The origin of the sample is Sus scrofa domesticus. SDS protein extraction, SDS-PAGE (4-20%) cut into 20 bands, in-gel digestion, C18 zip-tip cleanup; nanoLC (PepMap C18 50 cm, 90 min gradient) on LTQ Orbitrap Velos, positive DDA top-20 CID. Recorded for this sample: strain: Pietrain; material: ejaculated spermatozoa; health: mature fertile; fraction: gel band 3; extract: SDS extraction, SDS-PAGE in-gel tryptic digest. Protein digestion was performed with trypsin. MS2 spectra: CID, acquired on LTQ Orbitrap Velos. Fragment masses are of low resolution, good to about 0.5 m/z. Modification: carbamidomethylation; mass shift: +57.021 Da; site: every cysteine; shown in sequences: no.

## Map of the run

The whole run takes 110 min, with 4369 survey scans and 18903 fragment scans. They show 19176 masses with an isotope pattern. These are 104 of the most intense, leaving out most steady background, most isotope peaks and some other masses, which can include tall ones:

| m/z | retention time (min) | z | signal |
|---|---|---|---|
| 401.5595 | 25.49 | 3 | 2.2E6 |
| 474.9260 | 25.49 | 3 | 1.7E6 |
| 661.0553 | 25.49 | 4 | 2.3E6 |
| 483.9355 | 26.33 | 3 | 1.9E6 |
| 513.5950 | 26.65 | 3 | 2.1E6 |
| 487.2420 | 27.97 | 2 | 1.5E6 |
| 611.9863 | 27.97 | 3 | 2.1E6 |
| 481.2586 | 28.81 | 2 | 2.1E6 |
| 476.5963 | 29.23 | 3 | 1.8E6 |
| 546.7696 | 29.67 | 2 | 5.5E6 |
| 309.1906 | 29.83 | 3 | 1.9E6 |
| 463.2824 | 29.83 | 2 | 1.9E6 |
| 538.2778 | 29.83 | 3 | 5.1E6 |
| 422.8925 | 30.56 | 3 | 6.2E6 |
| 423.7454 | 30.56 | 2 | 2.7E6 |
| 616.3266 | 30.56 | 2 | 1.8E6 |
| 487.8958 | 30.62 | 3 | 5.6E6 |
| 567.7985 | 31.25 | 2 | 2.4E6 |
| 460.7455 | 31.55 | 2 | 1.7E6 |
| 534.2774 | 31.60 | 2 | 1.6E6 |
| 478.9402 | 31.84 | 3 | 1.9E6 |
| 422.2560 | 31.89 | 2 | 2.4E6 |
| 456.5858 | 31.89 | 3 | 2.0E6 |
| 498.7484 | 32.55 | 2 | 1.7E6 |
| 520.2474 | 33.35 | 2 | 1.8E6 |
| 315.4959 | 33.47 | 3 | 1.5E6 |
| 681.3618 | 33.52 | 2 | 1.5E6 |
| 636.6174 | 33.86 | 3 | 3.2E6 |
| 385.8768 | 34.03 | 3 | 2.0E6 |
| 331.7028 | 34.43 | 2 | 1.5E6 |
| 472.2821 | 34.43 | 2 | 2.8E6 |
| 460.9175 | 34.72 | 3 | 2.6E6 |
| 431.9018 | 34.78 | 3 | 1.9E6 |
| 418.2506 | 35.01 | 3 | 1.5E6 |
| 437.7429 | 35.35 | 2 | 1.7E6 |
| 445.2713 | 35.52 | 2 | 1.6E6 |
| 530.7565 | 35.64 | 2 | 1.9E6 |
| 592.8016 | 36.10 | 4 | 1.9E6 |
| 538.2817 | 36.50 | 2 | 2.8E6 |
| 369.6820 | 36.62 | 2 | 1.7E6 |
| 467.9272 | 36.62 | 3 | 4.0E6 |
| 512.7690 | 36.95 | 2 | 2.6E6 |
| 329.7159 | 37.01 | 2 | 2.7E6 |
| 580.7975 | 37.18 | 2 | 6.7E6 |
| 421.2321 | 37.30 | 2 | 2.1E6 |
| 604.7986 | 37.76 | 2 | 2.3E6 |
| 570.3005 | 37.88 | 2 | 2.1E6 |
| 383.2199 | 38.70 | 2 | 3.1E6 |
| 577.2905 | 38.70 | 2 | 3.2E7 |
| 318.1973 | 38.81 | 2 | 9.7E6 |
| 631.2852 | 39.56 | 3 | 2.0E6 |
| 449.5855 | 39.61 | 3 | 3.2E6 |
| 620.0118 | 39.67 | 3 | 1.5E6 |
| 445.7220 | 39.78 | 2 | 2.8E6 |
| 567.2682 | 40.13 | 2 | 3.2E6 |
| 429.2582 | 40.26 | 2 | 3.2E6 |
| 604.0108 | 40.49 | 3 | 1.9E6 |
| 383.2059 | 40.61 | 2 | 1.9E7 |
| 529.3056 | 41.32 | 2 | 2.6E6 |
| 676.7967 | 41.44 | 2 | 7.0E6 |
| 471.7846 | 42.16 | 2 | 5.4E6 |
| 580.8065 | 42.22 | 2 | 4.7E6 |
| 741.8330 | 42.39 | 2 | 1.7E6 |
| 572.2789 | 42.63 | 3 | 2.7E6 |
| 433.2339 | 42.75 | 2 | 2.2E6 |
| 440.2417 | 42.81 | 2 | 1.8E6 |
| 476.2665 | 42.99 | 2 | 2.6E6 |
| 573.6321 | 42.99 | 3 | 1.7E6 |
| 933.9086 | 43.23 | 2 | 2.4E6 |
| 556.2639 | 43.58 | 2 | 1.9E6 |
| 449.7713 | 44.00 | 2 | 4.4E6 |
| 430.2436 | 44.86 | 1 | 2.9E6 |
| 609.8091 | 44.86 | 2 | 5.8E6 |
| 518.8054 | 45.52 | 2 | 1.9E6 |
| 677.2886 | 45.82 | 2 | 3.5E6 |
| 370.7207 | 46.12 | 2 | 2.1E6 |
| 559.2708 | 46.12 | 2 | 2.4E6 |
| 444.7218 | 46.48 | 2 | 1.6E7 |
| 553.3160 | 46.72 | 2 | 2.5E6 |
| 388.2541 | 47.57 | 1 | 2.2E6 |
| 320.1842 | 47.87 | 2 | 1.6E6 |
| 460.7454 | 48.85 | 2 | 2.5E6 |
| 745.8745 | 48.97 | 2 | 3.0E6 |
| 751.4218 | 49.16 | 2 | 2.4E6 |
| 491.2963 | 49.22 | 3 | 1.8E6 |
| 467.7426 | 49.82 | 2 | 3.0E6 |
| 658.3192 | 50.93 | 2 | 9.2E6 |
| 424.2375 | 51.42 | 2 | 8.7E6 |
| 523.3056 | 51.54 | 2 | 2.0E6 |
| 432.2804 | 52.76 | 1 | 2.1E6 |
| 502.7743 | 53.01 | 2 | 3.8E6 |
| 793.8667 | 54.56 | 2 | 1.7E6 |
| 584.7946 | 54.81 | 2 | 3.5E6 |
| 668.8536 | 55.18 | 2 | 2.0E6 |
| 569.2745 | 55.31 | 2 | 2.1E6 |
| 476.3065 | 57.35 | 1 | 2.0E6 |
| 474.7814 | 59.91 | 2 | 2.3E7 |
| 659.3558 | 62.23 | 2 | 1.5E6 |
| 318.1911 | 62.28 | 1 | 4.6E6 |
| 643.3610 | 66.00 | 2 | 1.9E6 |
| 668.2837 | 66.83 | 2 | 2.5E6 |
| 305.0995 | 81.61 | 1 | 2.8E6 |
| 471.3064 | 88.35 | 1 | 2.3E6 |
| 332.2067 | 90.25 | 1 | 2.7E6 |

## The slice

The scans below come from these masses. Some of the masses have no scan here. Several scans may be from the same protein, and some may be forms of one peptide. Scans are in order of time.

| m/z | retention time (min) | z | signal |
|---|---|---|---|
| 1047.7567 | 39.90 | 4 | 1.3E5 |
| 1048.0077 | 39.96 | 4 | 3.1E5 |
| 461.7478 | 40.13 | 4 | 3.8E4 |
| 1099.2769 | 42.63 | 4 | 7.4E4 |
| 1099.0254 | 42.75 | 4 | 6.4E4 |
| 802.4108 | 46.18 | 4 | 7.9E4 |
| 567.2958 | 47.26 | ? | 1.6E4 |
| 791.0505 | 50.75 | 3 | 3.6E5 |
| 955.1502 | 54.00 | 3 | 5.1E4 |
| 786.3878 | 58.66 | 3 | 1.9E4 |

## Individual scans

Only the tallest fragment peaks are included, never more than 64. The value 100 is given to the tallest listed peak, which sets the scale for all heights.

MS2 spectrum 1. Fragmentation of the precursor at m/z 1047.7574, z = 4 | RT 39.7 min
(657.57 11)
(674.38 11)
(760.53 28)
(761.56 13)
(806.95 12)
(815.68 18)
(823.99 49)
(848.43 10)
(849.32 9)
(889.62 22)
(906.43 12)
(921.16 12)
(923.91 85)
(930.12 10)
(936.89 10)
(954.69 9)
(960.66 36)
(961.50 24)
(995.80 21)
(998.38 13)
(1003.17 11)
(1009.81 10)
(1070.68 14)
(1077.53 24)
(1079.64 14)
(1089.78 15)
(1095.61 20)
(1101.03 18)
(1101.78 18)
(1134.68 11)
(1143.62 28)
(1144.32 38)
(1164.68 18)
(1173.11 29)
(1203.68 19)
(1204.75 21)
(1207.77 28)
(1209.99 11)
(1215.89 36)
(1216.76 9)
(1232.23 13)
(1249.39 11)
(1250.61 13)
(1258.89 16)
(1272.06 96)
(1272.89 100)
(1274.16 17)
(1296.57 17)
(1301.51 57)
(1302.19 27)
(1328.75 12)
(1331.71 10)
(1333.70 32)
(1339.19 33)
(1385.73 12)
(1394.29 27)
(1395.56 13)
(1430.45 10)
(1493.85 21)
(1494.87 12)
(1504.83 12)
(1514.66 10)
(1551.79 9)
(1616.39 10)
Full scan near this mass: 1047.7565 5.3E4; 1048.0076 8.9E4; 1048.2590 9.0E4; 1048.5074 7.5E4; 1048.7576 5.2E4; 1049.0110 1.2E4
Ion assignments: 760.53: y6, 889.62: y7, 960.66: y8, 1203.68: y10, 1331.71: y11, 823.99: y14++, 1164.68: b10, 1272.06: b22++, 1385.73: y12-NH3, 923.91: b16++ or b24-H2O+++, 761.56: y6 isotope, 961.50: y8 isotope
Peptide: LQQGHNTQQEPTAQQRPLTQQEPFAQNEAESQQELR (90%)
Protein: Uncharacterized protein (A0A8D1XW70)

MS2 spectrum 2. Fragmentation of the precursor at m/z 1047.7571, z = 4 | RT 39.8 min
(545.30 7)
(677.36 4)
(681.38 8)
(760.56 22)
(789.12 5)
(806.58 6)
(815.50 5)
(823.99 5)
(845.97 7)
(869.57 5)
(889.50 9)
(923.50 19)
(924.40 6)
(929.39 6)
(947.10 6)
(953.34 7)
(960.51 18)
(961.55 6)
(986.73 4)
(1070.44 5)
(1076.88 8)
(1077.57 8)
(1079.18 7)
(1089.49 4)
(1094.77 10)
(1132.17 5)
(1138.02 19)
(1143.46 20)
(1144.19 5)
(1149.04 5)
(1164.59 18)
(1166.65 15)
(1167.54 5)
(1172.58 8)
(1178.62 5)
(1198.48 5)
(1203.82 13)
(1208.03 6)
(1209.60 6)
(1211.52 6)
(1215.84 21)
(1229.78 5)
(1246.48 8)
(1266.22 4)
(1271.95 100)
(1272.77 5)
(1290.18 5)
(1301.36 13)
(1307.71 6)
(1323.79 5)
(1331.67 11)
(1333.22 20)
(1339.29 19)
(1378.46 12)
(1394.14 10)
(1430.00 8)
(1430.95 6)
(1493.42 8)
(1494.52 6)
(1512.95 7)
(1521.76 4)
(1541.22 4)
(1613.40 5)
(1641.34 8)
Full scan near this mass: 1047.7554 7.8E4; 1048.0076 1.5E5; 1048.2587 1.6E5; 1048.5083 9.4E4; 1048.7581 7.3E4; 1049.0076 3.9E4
Same precursor as scan 1 and at about the same time. Shared peaks include scan 1's b10, b22++, y6, y7, y8, y11 and y14++.
Ion assignments: 760.56: y6, 889.50: y7, 960.51: y8, 1089.49: y9, 1331.67: y11, 823.99: y14++, 1378.46: y23++, 1512.95: y26++, 1164.59: b10, 923.50: b16++, 1079.18: b19++, 1143.46: b20++, 1271.95: b22++, 1394.14: b24++, 1493.42: b26++, 1301.36: b34+++, 1094.77: y28+++ or b29-H2O+++, 961.55: y8 isotope
Peptide: LQQGHNTQQEPTAQQRPLTQQEPFAQNEAESQQELR (99%)
Protein: Uncharacterized protein (A0A8D1XW70)

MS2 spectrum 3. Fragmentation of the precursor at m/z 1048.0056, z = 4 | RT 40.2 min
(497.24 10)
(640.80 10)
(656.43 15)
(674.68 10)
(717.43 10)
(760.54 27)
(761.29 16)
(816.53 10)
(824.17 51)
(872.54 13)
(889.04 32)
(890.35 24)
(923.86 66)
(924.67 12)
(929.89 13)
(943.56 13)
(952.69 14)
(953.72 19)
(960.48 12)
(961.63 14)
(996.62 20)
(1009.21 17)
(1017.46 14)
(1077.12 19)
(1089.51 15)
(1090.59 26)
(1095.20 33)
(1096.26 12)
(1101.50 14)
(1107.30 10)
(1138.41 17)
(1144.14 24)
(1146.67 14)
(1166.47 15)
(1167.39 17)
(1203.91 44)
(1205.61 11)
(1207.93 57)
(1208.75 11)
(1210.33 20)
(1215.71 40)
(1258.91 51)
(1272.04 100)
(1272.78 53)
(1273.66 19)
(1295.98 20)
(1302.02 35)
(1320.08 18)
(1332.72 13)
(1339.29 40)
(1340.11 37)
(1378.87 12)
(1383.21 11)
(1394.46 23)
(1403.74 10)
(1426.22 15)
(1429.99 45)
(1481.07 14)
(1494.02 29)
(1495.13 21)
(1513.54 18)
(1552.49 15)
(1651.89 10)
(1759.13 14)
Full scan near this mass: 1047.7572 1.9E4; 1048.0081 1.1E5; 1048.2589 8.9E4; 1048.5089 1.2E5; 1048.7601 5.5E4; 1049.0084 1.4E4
Ion assignments: 760.54: y6, 960.48: y8, 1089.51: y9, 1203.91: y10, 824.17: y14++, 952.69: y16++, 1378.87: y23++, 1513.54: y26++, 1095.20: y28+++, 717.43: b13++, 1207.93: b21++, 1272.04: b22++, 1394.46: b24++, 1429.99: b25++, 953.72: b25+++, 1494.02: b26++, 1759.13: b31++, 1215.71: b32+++, 1339.29: b35+++, 656.43: y5-NH3, 872.54: y7-NH3, 1146.67: b10-H2O, 943.56: y8-NH3 or y24+++
Peptide: LQQGHNTQQEPTAQ(deam)QRPLTQQEPFAQNEAESQQELR (20%); else LQQGHNTQQEPTAQQ(deam)RPLTQQEPFAQNEAESQQELR (20%); else LQQGHNTQQEPTAQQRPLTQQEPFAQ(deam)NEAESQQELR (15%); else LQQGHNTQQEPTAQQRPLTQ(deam)QEPFAQNEAESQQELR (10%); else anything else (35%)
The site of the modification is ambiguous.
Protein: Uncharacterized protein (A0A8D1XW70), if the peptide is right

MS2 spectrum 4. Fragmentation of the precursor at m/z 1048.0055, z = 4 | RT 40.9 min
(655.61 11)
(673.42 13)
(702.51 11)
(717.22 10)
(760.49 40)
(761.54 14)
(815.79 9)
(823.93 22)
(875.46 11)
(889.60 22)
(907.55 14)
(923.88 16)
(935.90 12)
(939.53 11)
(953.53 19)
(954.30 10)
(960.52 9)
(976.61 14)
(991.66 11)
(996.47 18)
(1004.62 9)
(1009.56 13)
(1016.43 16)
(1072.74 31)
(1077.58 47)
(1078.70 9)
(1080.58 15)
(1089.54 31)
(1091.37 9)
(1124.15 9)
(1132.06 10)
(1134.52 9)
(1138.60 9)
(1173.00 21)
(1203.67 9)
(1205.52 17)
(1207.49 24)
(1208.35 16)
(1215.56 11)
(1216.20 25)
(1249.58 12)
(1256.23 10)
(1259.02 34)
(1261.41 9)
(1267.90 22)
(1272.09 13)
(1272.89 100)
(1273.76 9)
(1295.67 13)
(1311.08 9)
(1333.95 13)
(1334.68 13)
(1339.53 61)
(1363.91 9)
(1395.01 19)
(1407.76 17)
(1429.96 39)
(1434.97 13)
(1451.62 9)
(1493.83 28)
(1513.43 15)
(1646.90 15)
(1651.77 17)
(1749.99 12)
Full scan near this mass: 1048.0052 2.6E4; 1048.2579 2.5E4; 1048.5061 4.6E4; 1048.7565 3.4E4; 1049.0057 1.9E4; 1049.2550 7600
Ion assignments: 673.42: y5, 760.49: y6, 889.60: y7, 960.52: y8, 1089.54: y9, 1203.67: y10, 1646.90: y14, 1513.43: y26++, 1009.56: y26+++, 907.55: b8, 1272.09: b22++, 1429.96: b25++, 1493.83: b26++, 996.47: b26+++, 1077.58: b28+++, 1749.99: b31-H2O++, 761.54: y6 isotope
Peptide: LQQGHNTQQEPTAQQ(deam)RPLTQQEPFAQNEAESQQELR (25%); else LQQGHNTQQEPTAQ(deam)QRPLTQQEPFAQNEAESQQELR (20%); else LQQGHNTQQEPTAQQRPLTQ(deam)QEPFAQNEAESQQELR (10%); else LQQGHNTQQEPTAQQRPLTQQ(deam)EPFAQNEAESQQELR (10%); else anything else (35%)
The site of the modification is ambiguous.
Protein: Uncharacterized protein (A0A8D1XW70), if the peptide is right

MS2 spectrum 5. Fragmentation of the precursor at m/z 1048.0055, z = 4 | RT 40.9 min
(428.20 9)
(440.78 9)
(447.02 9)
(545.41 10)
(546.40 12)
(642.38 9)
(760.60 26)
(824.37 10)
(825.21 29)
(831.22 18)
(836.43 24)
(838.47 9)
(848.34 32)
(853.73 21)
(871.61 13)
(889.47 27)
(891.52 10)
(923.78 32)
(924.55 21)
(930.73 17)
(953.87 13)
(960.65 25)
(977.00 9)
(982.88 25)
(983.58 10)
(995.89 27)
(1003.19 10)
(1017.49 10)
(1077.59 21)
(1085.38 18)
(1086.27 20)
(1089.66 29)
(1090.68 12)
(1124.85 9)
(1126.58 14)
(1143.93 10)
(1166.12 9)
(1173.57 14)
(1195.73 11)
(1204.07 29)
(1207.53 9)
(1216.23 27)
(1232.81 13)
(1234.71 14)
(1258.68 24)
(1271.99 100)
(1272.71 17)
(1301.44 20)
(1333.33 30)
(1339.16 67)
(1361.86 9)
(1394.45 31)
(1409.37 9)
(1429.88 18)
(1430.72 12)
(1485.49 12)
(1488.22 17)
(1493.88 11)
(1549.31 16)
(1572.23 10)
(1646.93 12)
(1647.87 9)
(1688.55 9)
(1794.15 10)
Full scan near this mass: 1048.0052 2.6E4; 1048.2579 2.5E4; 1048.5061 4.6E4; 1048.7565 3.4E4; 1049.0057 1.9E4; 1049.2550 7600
Ion assignments: 545.41: y4, 760.60: y6, 889.47: y7, 960.65: y8, 1089.66: y9, 1646.93: y14, 1143.93: b20++, 1271.99: b22++, 1394.45: b24++, 1429.88: b25++, 953.87: b25+++, 1493.88: b26++, 1077.59: b28+++, 1258.68: b33+++, 1339.16: b35+++, 871.61: y7-H2O, 546.40: b5-H2O, 891.52: b8-NH3, 1333.33: b35-H2O+++, 1234.71: a11, 1090.68: y9 isotope, 1647.87: y14 isotope
Peptide: LQQGHN(deam)TQQEPTAQQRPLTQQEPFAQNEAESQQELR (20%); else LQ(deam)QGHNTQQEPTAQQRPLTQQEPFAQNEAESQQELR (10%); else LQQGHNTQQEPTAQQ(deam)RPLTQQEPFAQNEAESQQELR (10%); else LQQGHNTQQEPTAQ(deam)QRPLTQQEPFAQNEAESQQELR (10%); else anything else (50%)
The site of the modification is ambiguous.
Protein: Uncharacterized protein (A0A8D1XW70), if the peptide is right

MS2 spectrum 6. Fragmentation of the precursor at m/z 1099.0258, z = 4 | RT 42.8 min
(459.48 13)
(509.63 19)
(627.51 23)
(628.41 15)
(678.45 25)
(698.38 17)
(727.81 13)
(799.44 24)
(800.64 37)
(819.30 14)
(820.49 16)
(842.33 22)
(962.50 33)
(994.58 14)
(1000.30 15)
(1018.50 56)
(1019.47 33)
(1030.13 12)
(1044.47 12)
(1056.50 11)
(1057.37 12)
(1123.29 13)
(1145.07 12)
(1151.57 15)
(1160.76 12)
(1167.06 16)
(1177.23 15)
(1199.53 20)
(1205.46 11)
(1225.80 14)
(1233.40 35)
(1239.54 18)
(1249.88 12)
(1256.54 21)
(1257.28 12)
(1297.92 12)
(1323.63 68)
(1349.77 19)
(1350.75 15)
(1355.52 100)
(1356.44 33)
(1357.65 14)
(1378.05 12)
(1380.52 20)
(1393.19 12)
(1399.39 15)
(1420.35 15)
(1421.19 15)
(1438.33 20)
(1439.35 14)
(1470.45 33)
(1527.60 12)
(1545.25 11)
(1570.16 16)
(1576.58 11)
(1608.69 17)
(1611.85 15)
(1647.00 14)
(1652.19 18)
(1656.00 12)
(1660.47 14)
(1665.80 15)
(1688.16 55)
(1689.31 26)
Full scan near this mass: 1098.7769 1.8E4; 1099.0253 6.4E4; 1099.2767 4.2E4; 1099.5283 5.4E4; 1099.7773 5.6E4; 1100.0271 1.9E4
Ion assignments: 627.51: y6, 698.38: y7, 799.44: y8, 962.50: y9, 1349.77: y13, 1233.40: y22++, 1355.52: y24++, 1470.45: y26++, 1688.16: y31++, 678.45: b6, 1018.50: b9, 1421.19: b25++, 1044.47: b28+++, 1323.63: b13-NH3, 1665.80: b16-H2O, 1019.47: b9 isotope, 1350.75: y13 isotope
Peptide: AQQGHRPQN(deam)GPPALTEPM(ox)FQERPQQSDSTAQYTAPAQGVR with an M+1 precursor (45%); else AQQGHRPQNGPPALTEPM(ox)FQERPQQ(deam)SDSTAQYTAPAQGVR with an M+1 precursor (15%); else AQQGHRPQNGPPALTEPM(ox)FQ(deam)ERPQQSDSTAQYTAPAQGVR with an M+1 precursor (10%); else AQQGHRPQNGPPALTEPM(ox)FQERPQ(deam)QSDSTAQYTAPAQGVR with an M+1 precursor (10%); else anything else (20%)
Protein: Uncharacterized protein (A0A8D1XW70), if the peptide is right

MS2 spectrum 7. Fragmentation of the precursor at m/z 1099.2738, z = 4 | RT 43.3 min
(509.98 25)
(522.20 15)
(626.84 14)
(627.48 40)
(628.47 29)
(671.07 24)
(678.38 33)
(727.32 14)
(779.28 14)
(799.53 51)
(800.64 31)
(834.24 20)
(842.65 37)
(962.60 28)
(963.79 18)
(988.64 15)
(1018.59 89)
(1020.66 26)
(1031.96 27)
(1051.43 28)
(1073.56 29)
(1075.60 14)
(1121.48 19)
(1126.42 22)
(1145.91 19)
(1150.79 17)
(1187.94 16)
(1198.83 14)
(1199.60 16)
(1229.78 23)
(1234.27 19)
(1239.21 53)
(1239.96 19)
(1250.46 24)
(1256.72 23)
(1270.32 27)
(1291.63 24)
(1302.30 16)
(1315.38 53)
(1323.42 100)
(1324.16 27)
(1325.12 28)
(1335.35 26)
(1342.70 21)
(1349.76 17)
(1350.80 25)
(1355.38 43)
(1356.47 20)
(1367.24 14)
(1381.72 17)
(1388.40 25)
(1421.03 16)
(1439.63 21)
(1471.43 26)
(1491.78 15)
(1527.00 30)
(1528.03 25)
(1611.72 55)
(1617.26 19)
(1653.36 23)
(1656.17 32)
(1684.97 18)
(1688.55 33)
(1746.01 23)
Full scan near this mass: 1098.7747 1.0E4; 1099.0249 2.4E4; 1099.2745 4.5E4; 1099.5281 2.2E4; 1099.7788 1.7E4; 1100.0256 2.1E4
Ion assignments: 627.48: y6, 799.53: y8, 962.60: y9, 1349.76: y13, 1355.38: y24++, 1527.00: y27++, 1239.21: y34+++, 522.20: b5, 678.38: b6, 1018.59: b9, 509.98: b9++, 1075.60: b10, 671.07: b13++, 842.65: b16++, 1198.83: b32+++, 1150.79: y21-H2O++, 800.64: y8 isotope, 963.79: y9 isotope
Peptide: AQQGHRPQN(deam)GPPALTEPM(ox)FQERPQQSDSTAQYTAPAQGVR with an M+2 precursor (80%); else anything else (20%)
Protein: Uncharacterized protein (A0A8D1XW70), if the peptide is right

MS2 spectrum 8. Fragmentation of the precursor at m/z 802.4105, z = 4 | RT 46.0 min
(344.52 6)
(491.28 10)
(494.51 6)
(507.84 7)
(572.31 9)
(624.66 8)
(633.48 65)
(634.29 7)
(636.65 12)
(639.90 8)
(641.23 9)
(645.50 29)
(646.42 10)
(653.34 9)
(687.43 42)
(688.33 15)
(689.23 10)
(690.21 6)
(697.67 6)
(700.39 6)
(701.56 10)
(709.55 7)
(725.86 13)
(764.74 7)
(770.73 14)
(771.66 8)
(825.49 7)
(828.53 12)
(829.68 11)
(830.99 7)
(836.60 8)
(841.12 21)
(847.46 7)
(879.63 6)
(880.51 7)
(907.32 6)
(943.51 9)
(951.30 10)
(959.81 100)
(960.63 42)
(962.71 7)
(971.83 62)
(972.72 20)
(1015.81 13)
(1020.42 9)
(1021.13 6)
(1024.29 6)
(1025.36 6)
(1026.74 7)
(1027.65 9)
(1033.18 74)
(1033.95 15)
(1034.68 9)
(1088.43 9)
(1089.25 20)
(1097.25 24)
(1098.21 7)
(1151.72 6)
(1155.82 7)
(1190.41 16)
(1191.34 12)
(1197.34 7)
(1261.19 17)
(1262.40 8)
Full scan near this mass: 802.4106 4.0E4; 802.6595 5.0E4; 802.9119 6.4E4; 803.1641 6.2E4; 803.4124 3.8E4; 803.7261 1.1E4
Ion assignments: 491.28: y4, 687.43: y6, 943.51: y8, 633.48: y11++, 959.81: y17++, 1033.18: y18++, 1097.25: y19++, 1190.41: y20++, 836.60: y21+++, 700.39: b7, 828.53: b8, 507.84: b9++, 645.50: b11++, 971.83: b17++, 1020.42: b18++, 962.71: b17-H2O++, 841.12: b15-H2O++ or b22+++, 688.33: y6 isotope
Peptide: SQKGSLVQWQFPSKPNEPPQQQPVSEQK (90%)
Protein: Uncharacterized protein (A0A8D1XW70)

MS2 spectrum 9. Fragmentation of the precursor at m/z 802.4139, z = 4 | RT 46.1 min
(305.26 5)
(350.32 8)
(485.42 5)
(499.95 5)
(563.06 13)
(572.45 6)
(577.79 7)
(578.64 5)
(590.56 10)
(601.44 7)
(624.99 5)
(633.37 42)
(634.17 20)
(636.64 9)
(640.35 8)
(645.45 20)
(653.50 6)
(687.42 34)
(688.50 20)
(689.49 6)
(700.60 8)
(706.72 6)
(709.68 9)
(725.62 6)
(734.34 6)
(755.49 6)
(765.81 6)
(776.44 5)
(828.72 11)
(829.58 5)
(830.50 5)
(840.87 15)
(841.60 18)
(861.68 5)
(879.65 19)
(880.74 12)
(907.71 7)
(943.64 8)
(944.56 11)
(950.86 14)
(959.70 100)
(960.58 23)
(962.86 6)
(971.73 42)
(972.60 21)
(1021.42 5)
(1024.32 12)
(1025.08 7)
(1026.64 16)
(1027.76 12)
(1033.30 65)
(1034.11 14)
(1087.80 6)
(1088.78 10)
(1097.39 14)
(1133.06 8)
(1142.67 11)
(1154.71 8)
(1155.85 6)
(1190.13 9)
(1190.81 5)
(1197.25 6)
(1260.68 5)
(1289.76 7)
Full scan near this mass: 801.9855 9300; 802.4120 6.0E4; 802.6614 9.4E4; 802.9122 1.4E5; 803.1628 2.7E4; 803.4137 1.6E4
Same precursor as scan 8 and at about the same time. The peaks in common include that scan's b17++, y6, y8, y11++, y17++, y18++, y19++ and y20++.
Ion assignments: 590.56: y5, 687.42: y6, 943.64: y8, 633.37: y11++, 959.70: y17++, 1033.30: y18++, 1097.39: y19++, 1190.13: y20++, 601.44: b6, 700.60: b7, 828.72: b8, 1142.67: b10, 1289.76: b11, 645.45: b11++, 971.73: b17++, 1260.68: b22++, 840.87: b22+++ or b15-H2O++, 829.58: b8 isotope
Peptide: SQKGSLVQWQFPSKPNEPPQQQPVSEQK (90%)
Protein: Uncharacterized protein (A0A8D1XW70)

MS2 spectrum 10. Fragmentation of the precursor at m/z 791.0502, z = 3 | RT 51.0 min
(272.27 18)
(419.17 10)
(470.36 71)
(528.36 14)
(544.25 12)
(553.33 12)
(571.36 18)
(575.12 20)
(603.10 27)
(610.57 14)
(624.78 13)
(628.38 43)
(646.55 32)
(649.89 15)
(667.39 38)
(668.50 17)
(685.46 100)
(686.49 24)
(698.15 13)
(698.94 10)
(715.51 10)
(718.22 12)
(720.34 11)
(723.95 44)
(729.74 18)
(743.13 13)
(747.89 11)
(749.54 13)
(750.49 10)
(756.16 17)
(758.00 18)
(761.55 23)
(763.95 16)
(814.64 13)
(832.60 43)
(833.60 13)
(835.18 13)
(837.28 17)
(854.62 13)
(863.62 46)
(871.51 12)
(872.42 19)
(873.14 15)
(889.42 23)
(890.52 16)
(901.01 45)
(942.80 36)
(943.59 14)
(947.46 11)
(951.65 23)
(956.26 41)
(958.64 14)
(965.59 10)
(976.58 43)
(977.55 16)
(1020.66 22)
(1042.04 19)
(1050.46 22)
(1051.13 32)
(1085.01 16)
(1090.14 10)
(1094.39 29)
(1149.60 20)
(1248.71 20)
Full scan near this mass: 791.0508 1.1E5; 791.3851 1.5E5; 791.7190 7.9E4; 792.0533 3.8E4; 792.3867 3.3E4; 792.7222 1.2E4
Ion assignments: 272.27: y2, 470.36: y4, 571.36: y5, 628.38: y6, 685.46: y7, 832.60: y8, 889.42: y9, 976.58: y10, 758.00: y14++, 863.62: y16++, 956.26: y18++, 1094.39: y20++, 646.55: b6, 1149.60: b10, 1248.71: b11, 901.01: b17++, 951.65: b18++, 871.51: y9-H2O, 854.62: y16-H2O++, 761.55: b14-H2O++, 835.18: b15-H2O++, 1090.14: b21-H2O++, 715.51: a7, 553.33: y11-H2O++ or y5-H2O, 872.42: b16++ or y9-NH3, 1020.66: b9 or y19++, 686.49: y7 isotope, 833.60: y8 isotope, 890.52: y9 isotope, 977.55: y10 isotope
Peptide: LAFEGKPNYEVM(ox)SGFGGTPTPR (99%)
Protein: Uncharacterized protein (A0A8D1XW70)

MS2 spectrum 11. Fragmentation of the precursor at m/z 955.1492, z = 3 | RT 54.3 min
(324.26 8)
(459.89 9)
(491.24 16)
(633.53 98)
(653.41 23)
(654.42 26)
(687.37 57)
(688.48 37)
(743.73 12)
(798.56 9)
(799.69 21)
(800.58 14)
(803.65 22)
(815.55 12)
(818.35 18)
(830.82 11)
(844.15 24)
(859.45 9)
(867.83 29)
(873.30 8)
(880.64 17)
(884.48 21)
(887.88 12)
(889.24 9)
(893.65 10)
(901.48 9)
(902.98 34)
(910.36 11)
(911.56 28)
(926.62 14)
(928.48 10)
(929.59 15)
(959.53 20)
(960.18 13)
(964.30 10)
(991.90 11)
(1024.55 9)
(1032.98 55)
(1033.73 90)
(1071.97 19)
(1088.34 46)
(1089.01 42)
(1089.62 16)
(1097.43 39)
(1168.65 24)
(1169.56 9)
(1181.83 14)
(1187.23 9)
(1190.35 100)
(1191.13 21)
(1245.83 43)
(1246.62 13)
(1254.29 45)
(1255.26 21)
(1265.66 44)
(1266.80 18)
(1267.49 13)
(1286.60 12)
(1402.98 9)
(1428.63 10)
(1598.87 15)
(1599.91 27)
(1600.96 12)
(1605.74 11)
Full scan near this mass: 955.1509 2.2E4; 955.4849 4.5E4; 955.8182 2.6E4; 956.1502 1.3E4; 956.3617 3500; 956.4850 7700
Relative to scan 8, the neutral mass is about 343.19 Da lighter. Shared peaks include that scan's y4, y6, y11++, y17++, y18++, y19++ and y20++.
Ion assignments: 491.24: y4, 687.37: y6, 815.55: y7, 1168.65: y10, 1265.66: y11, 633.53: y11++, 1605.74: y14, 803.65: y14++, 867.83: y15++, 959.53: y17++, 1032.98: y18++, 1097.43: y19++, 1190.35: y20++, 1254.29: y21++, 1598.87: b14, 1089.01: b19++, 1187.23: b21++, 653.41: b6-H2O, 654.42: b6-NH3, 928.48: b8-H2O, 1169.56: y10 isotope, 1266.80: y11 isotope
Peptide: GSLVQWQFPSKPNEPPQQQPVSEQK (99%)
Protein: Uncharacterized protein (A0A8D1XW70)

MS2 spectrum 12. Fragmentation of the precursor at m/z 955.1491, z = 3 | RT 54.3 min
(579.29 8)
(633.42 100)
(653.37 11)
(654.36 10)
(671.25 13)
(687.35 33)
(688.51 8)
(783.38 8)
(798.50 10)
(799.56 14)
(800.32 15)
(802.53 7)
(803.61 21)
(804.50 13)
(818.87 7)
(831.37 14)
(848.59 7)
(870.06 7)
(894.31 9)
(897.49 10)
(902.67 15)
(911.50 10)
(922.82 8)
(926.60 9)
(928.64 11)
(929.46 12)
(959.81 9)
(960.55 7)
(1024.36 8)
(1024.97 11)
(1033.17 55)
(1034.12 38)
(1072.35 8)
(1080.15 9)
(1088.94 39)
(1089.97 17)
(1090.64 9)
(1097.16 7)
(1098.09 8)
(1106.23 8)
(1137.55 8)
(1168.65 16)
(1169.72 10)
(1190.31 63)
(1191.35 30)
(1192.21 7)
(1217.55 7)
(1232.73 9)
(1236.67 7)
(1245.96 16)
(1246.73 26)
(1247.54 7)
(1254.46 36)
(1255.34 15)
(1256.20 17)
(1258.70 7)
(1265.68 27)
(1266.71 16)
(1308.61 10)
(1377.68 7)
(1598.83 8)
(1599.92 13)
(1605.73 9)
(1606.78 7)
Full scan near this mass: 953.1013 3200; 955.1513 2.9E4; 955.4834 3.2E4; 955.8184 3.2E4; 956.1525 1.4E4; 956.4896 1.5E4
The same precursor as scan 11 and at about the same time. The peaks in common include scan 11's y11++, y14, y14++, y17++, y18++, y19++, y20++ and y21++.
Ion assignments: 687.35: y6, 1168.65: y10, 1265.68: y11, 633.42: y11++, 1605.73: y14, 803.61: y14++, 959.81: y17++, 1033.17: y18++, 1097.16: y19++, 1190.31: y20++, 1254.46: y21++, 671.25: b6, 799.56: b7, 1258.70: b11, 1598.83: b14, 800.32: b14++, 848.59: b15++, 1024.97: b18++, 1088.94: b19++, 1137.55: b20++, 798.50: y7-NH3, 1377.68: y12-NH3, 653.37: b6-H2O, 929.46: b8-NH3, 1080.15: b19-H2O++, 688.51: y6 isotope, 1169.72: y10 isotope, 1266.71: y11 isotope, 1606.78: y14 isotope
Peptide: GSLVQWQFPSKPNEPPQQQPVSEQK (99%)
Protein: Uncharacterized protein (A0A8D1XW70)

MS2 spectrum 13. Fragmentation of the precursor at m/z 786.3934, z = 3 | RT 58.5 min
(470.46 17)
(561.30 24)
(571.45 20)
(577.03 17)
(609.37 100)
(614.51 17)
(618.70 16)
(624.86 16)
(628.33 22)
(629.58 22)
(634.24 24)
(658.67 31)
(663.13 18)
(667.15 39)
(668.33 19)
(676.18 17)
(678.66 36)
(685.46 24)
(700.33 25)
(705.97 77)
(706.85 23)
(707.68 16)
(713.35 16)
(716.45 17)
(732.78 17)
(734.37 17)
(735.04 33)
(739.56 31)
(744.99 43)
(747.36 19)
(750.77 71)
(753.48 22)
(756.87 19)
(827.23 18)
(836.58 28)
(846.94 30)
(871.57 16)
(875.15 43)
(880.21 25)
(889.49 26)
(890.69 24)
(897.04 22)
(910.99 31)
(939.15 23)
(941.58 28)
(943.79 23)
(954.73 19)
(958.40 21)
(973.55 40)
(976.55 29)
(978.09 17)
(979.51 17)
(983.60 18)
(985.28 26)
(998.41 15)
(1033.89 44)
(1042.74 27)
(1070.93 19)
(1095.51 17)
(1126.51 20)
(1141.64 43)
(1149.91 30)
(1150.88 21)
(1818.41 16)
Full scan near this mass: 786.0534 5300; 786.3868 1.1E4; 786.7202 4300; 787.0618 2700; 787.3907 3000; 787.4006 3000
Ion assignments: 470.46: y4, 571.45: y5, 628.33: y6, 685.46: y7, 889.49: y9, 976.55: y10, 624.86: b11++, 943.79: b18++, 1042.74: b20++, 871.57: y9-H2O, 939.15: y18-H2O++, 753.48: b14-H2O++
Peptide: LAFEGKPNYEVMSGFGGTPTPR with an M+2 precursor (75%); else LAFEGKPN(deam)YEVMSGFGGTPTPR with an M+1 precursor (10%); else anything else (15%)
Deamidation and a 13C precursor both add about 1 Da.
Protein: Uncharacterized protein (A0A8D1XW70)

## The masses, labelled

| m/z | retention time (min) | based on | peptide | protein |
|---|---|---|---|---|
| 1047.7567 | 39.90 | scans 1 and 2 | LQQGHNTQQEPTAQQRPLTQQEPFAQNEAESQQELR | Uncharacterized protein (A0A8D1XW70) |
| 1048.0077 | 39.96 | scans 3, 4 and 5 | LQQGHNTQQEPTAQQ(deam)RPLTQQEPFAQNEAESQQELR (only a guess) | Uncharacterized protein (A0A8D1XW70), if the peptide is right |
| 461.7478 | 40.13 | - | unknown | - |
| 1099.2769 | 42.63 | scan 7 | AQQGHRPQN(deam)GPPALTEPM(ox)FQERPQQSDSTAQYTAPAQGVR with an M+2 precursor (uncertain) | Uncharacterized protein (A0A8D1XW70), if the peptide is right |
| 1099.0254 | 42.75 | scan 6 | AQQGHRPQN(deam)GPPALTEPM(ox)FQERPQQSDSTAQYTAPAQGVR with an M+1 precursor (only a guess) | Uncharacterized protein (A0A8D1XW70), if the peptide is right |
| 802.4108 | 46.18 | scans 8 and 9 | SQKGSLVQWQFPSKPNEPPQQQPVSEQK | Uncharacterized protein (A0A8D1XW70) |
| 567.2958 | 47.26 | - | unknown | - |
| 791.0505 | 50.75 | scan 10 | LAFEGKPNYEVM(ox)SGFGGTPTPR | Uncharacterized protein (A0A8D1XW70) |
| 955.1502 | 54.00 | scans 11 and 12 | GSLVQWQFPSKPNEPPQQQPVSEQK | Uncharacterized protein (A0A8D1XW70) |
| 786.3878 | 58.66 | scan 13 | LAFEGKPNYEVMSGFGGTPTPR with an M+2 precursor (uncertain) | Uncharacterized protein (A0A8D1XW70) |

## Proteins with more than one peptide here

- Scans 1, 2, 8, 9, 10, 11, 12 and 13: 4 peptides of Uncharacterized protein (A0A8D1XW70). These scans cover residues 55-90, 187-214 and 251-272 of its 331 residues. Scans 3, 4, 5, 6 and 7 may belong here too.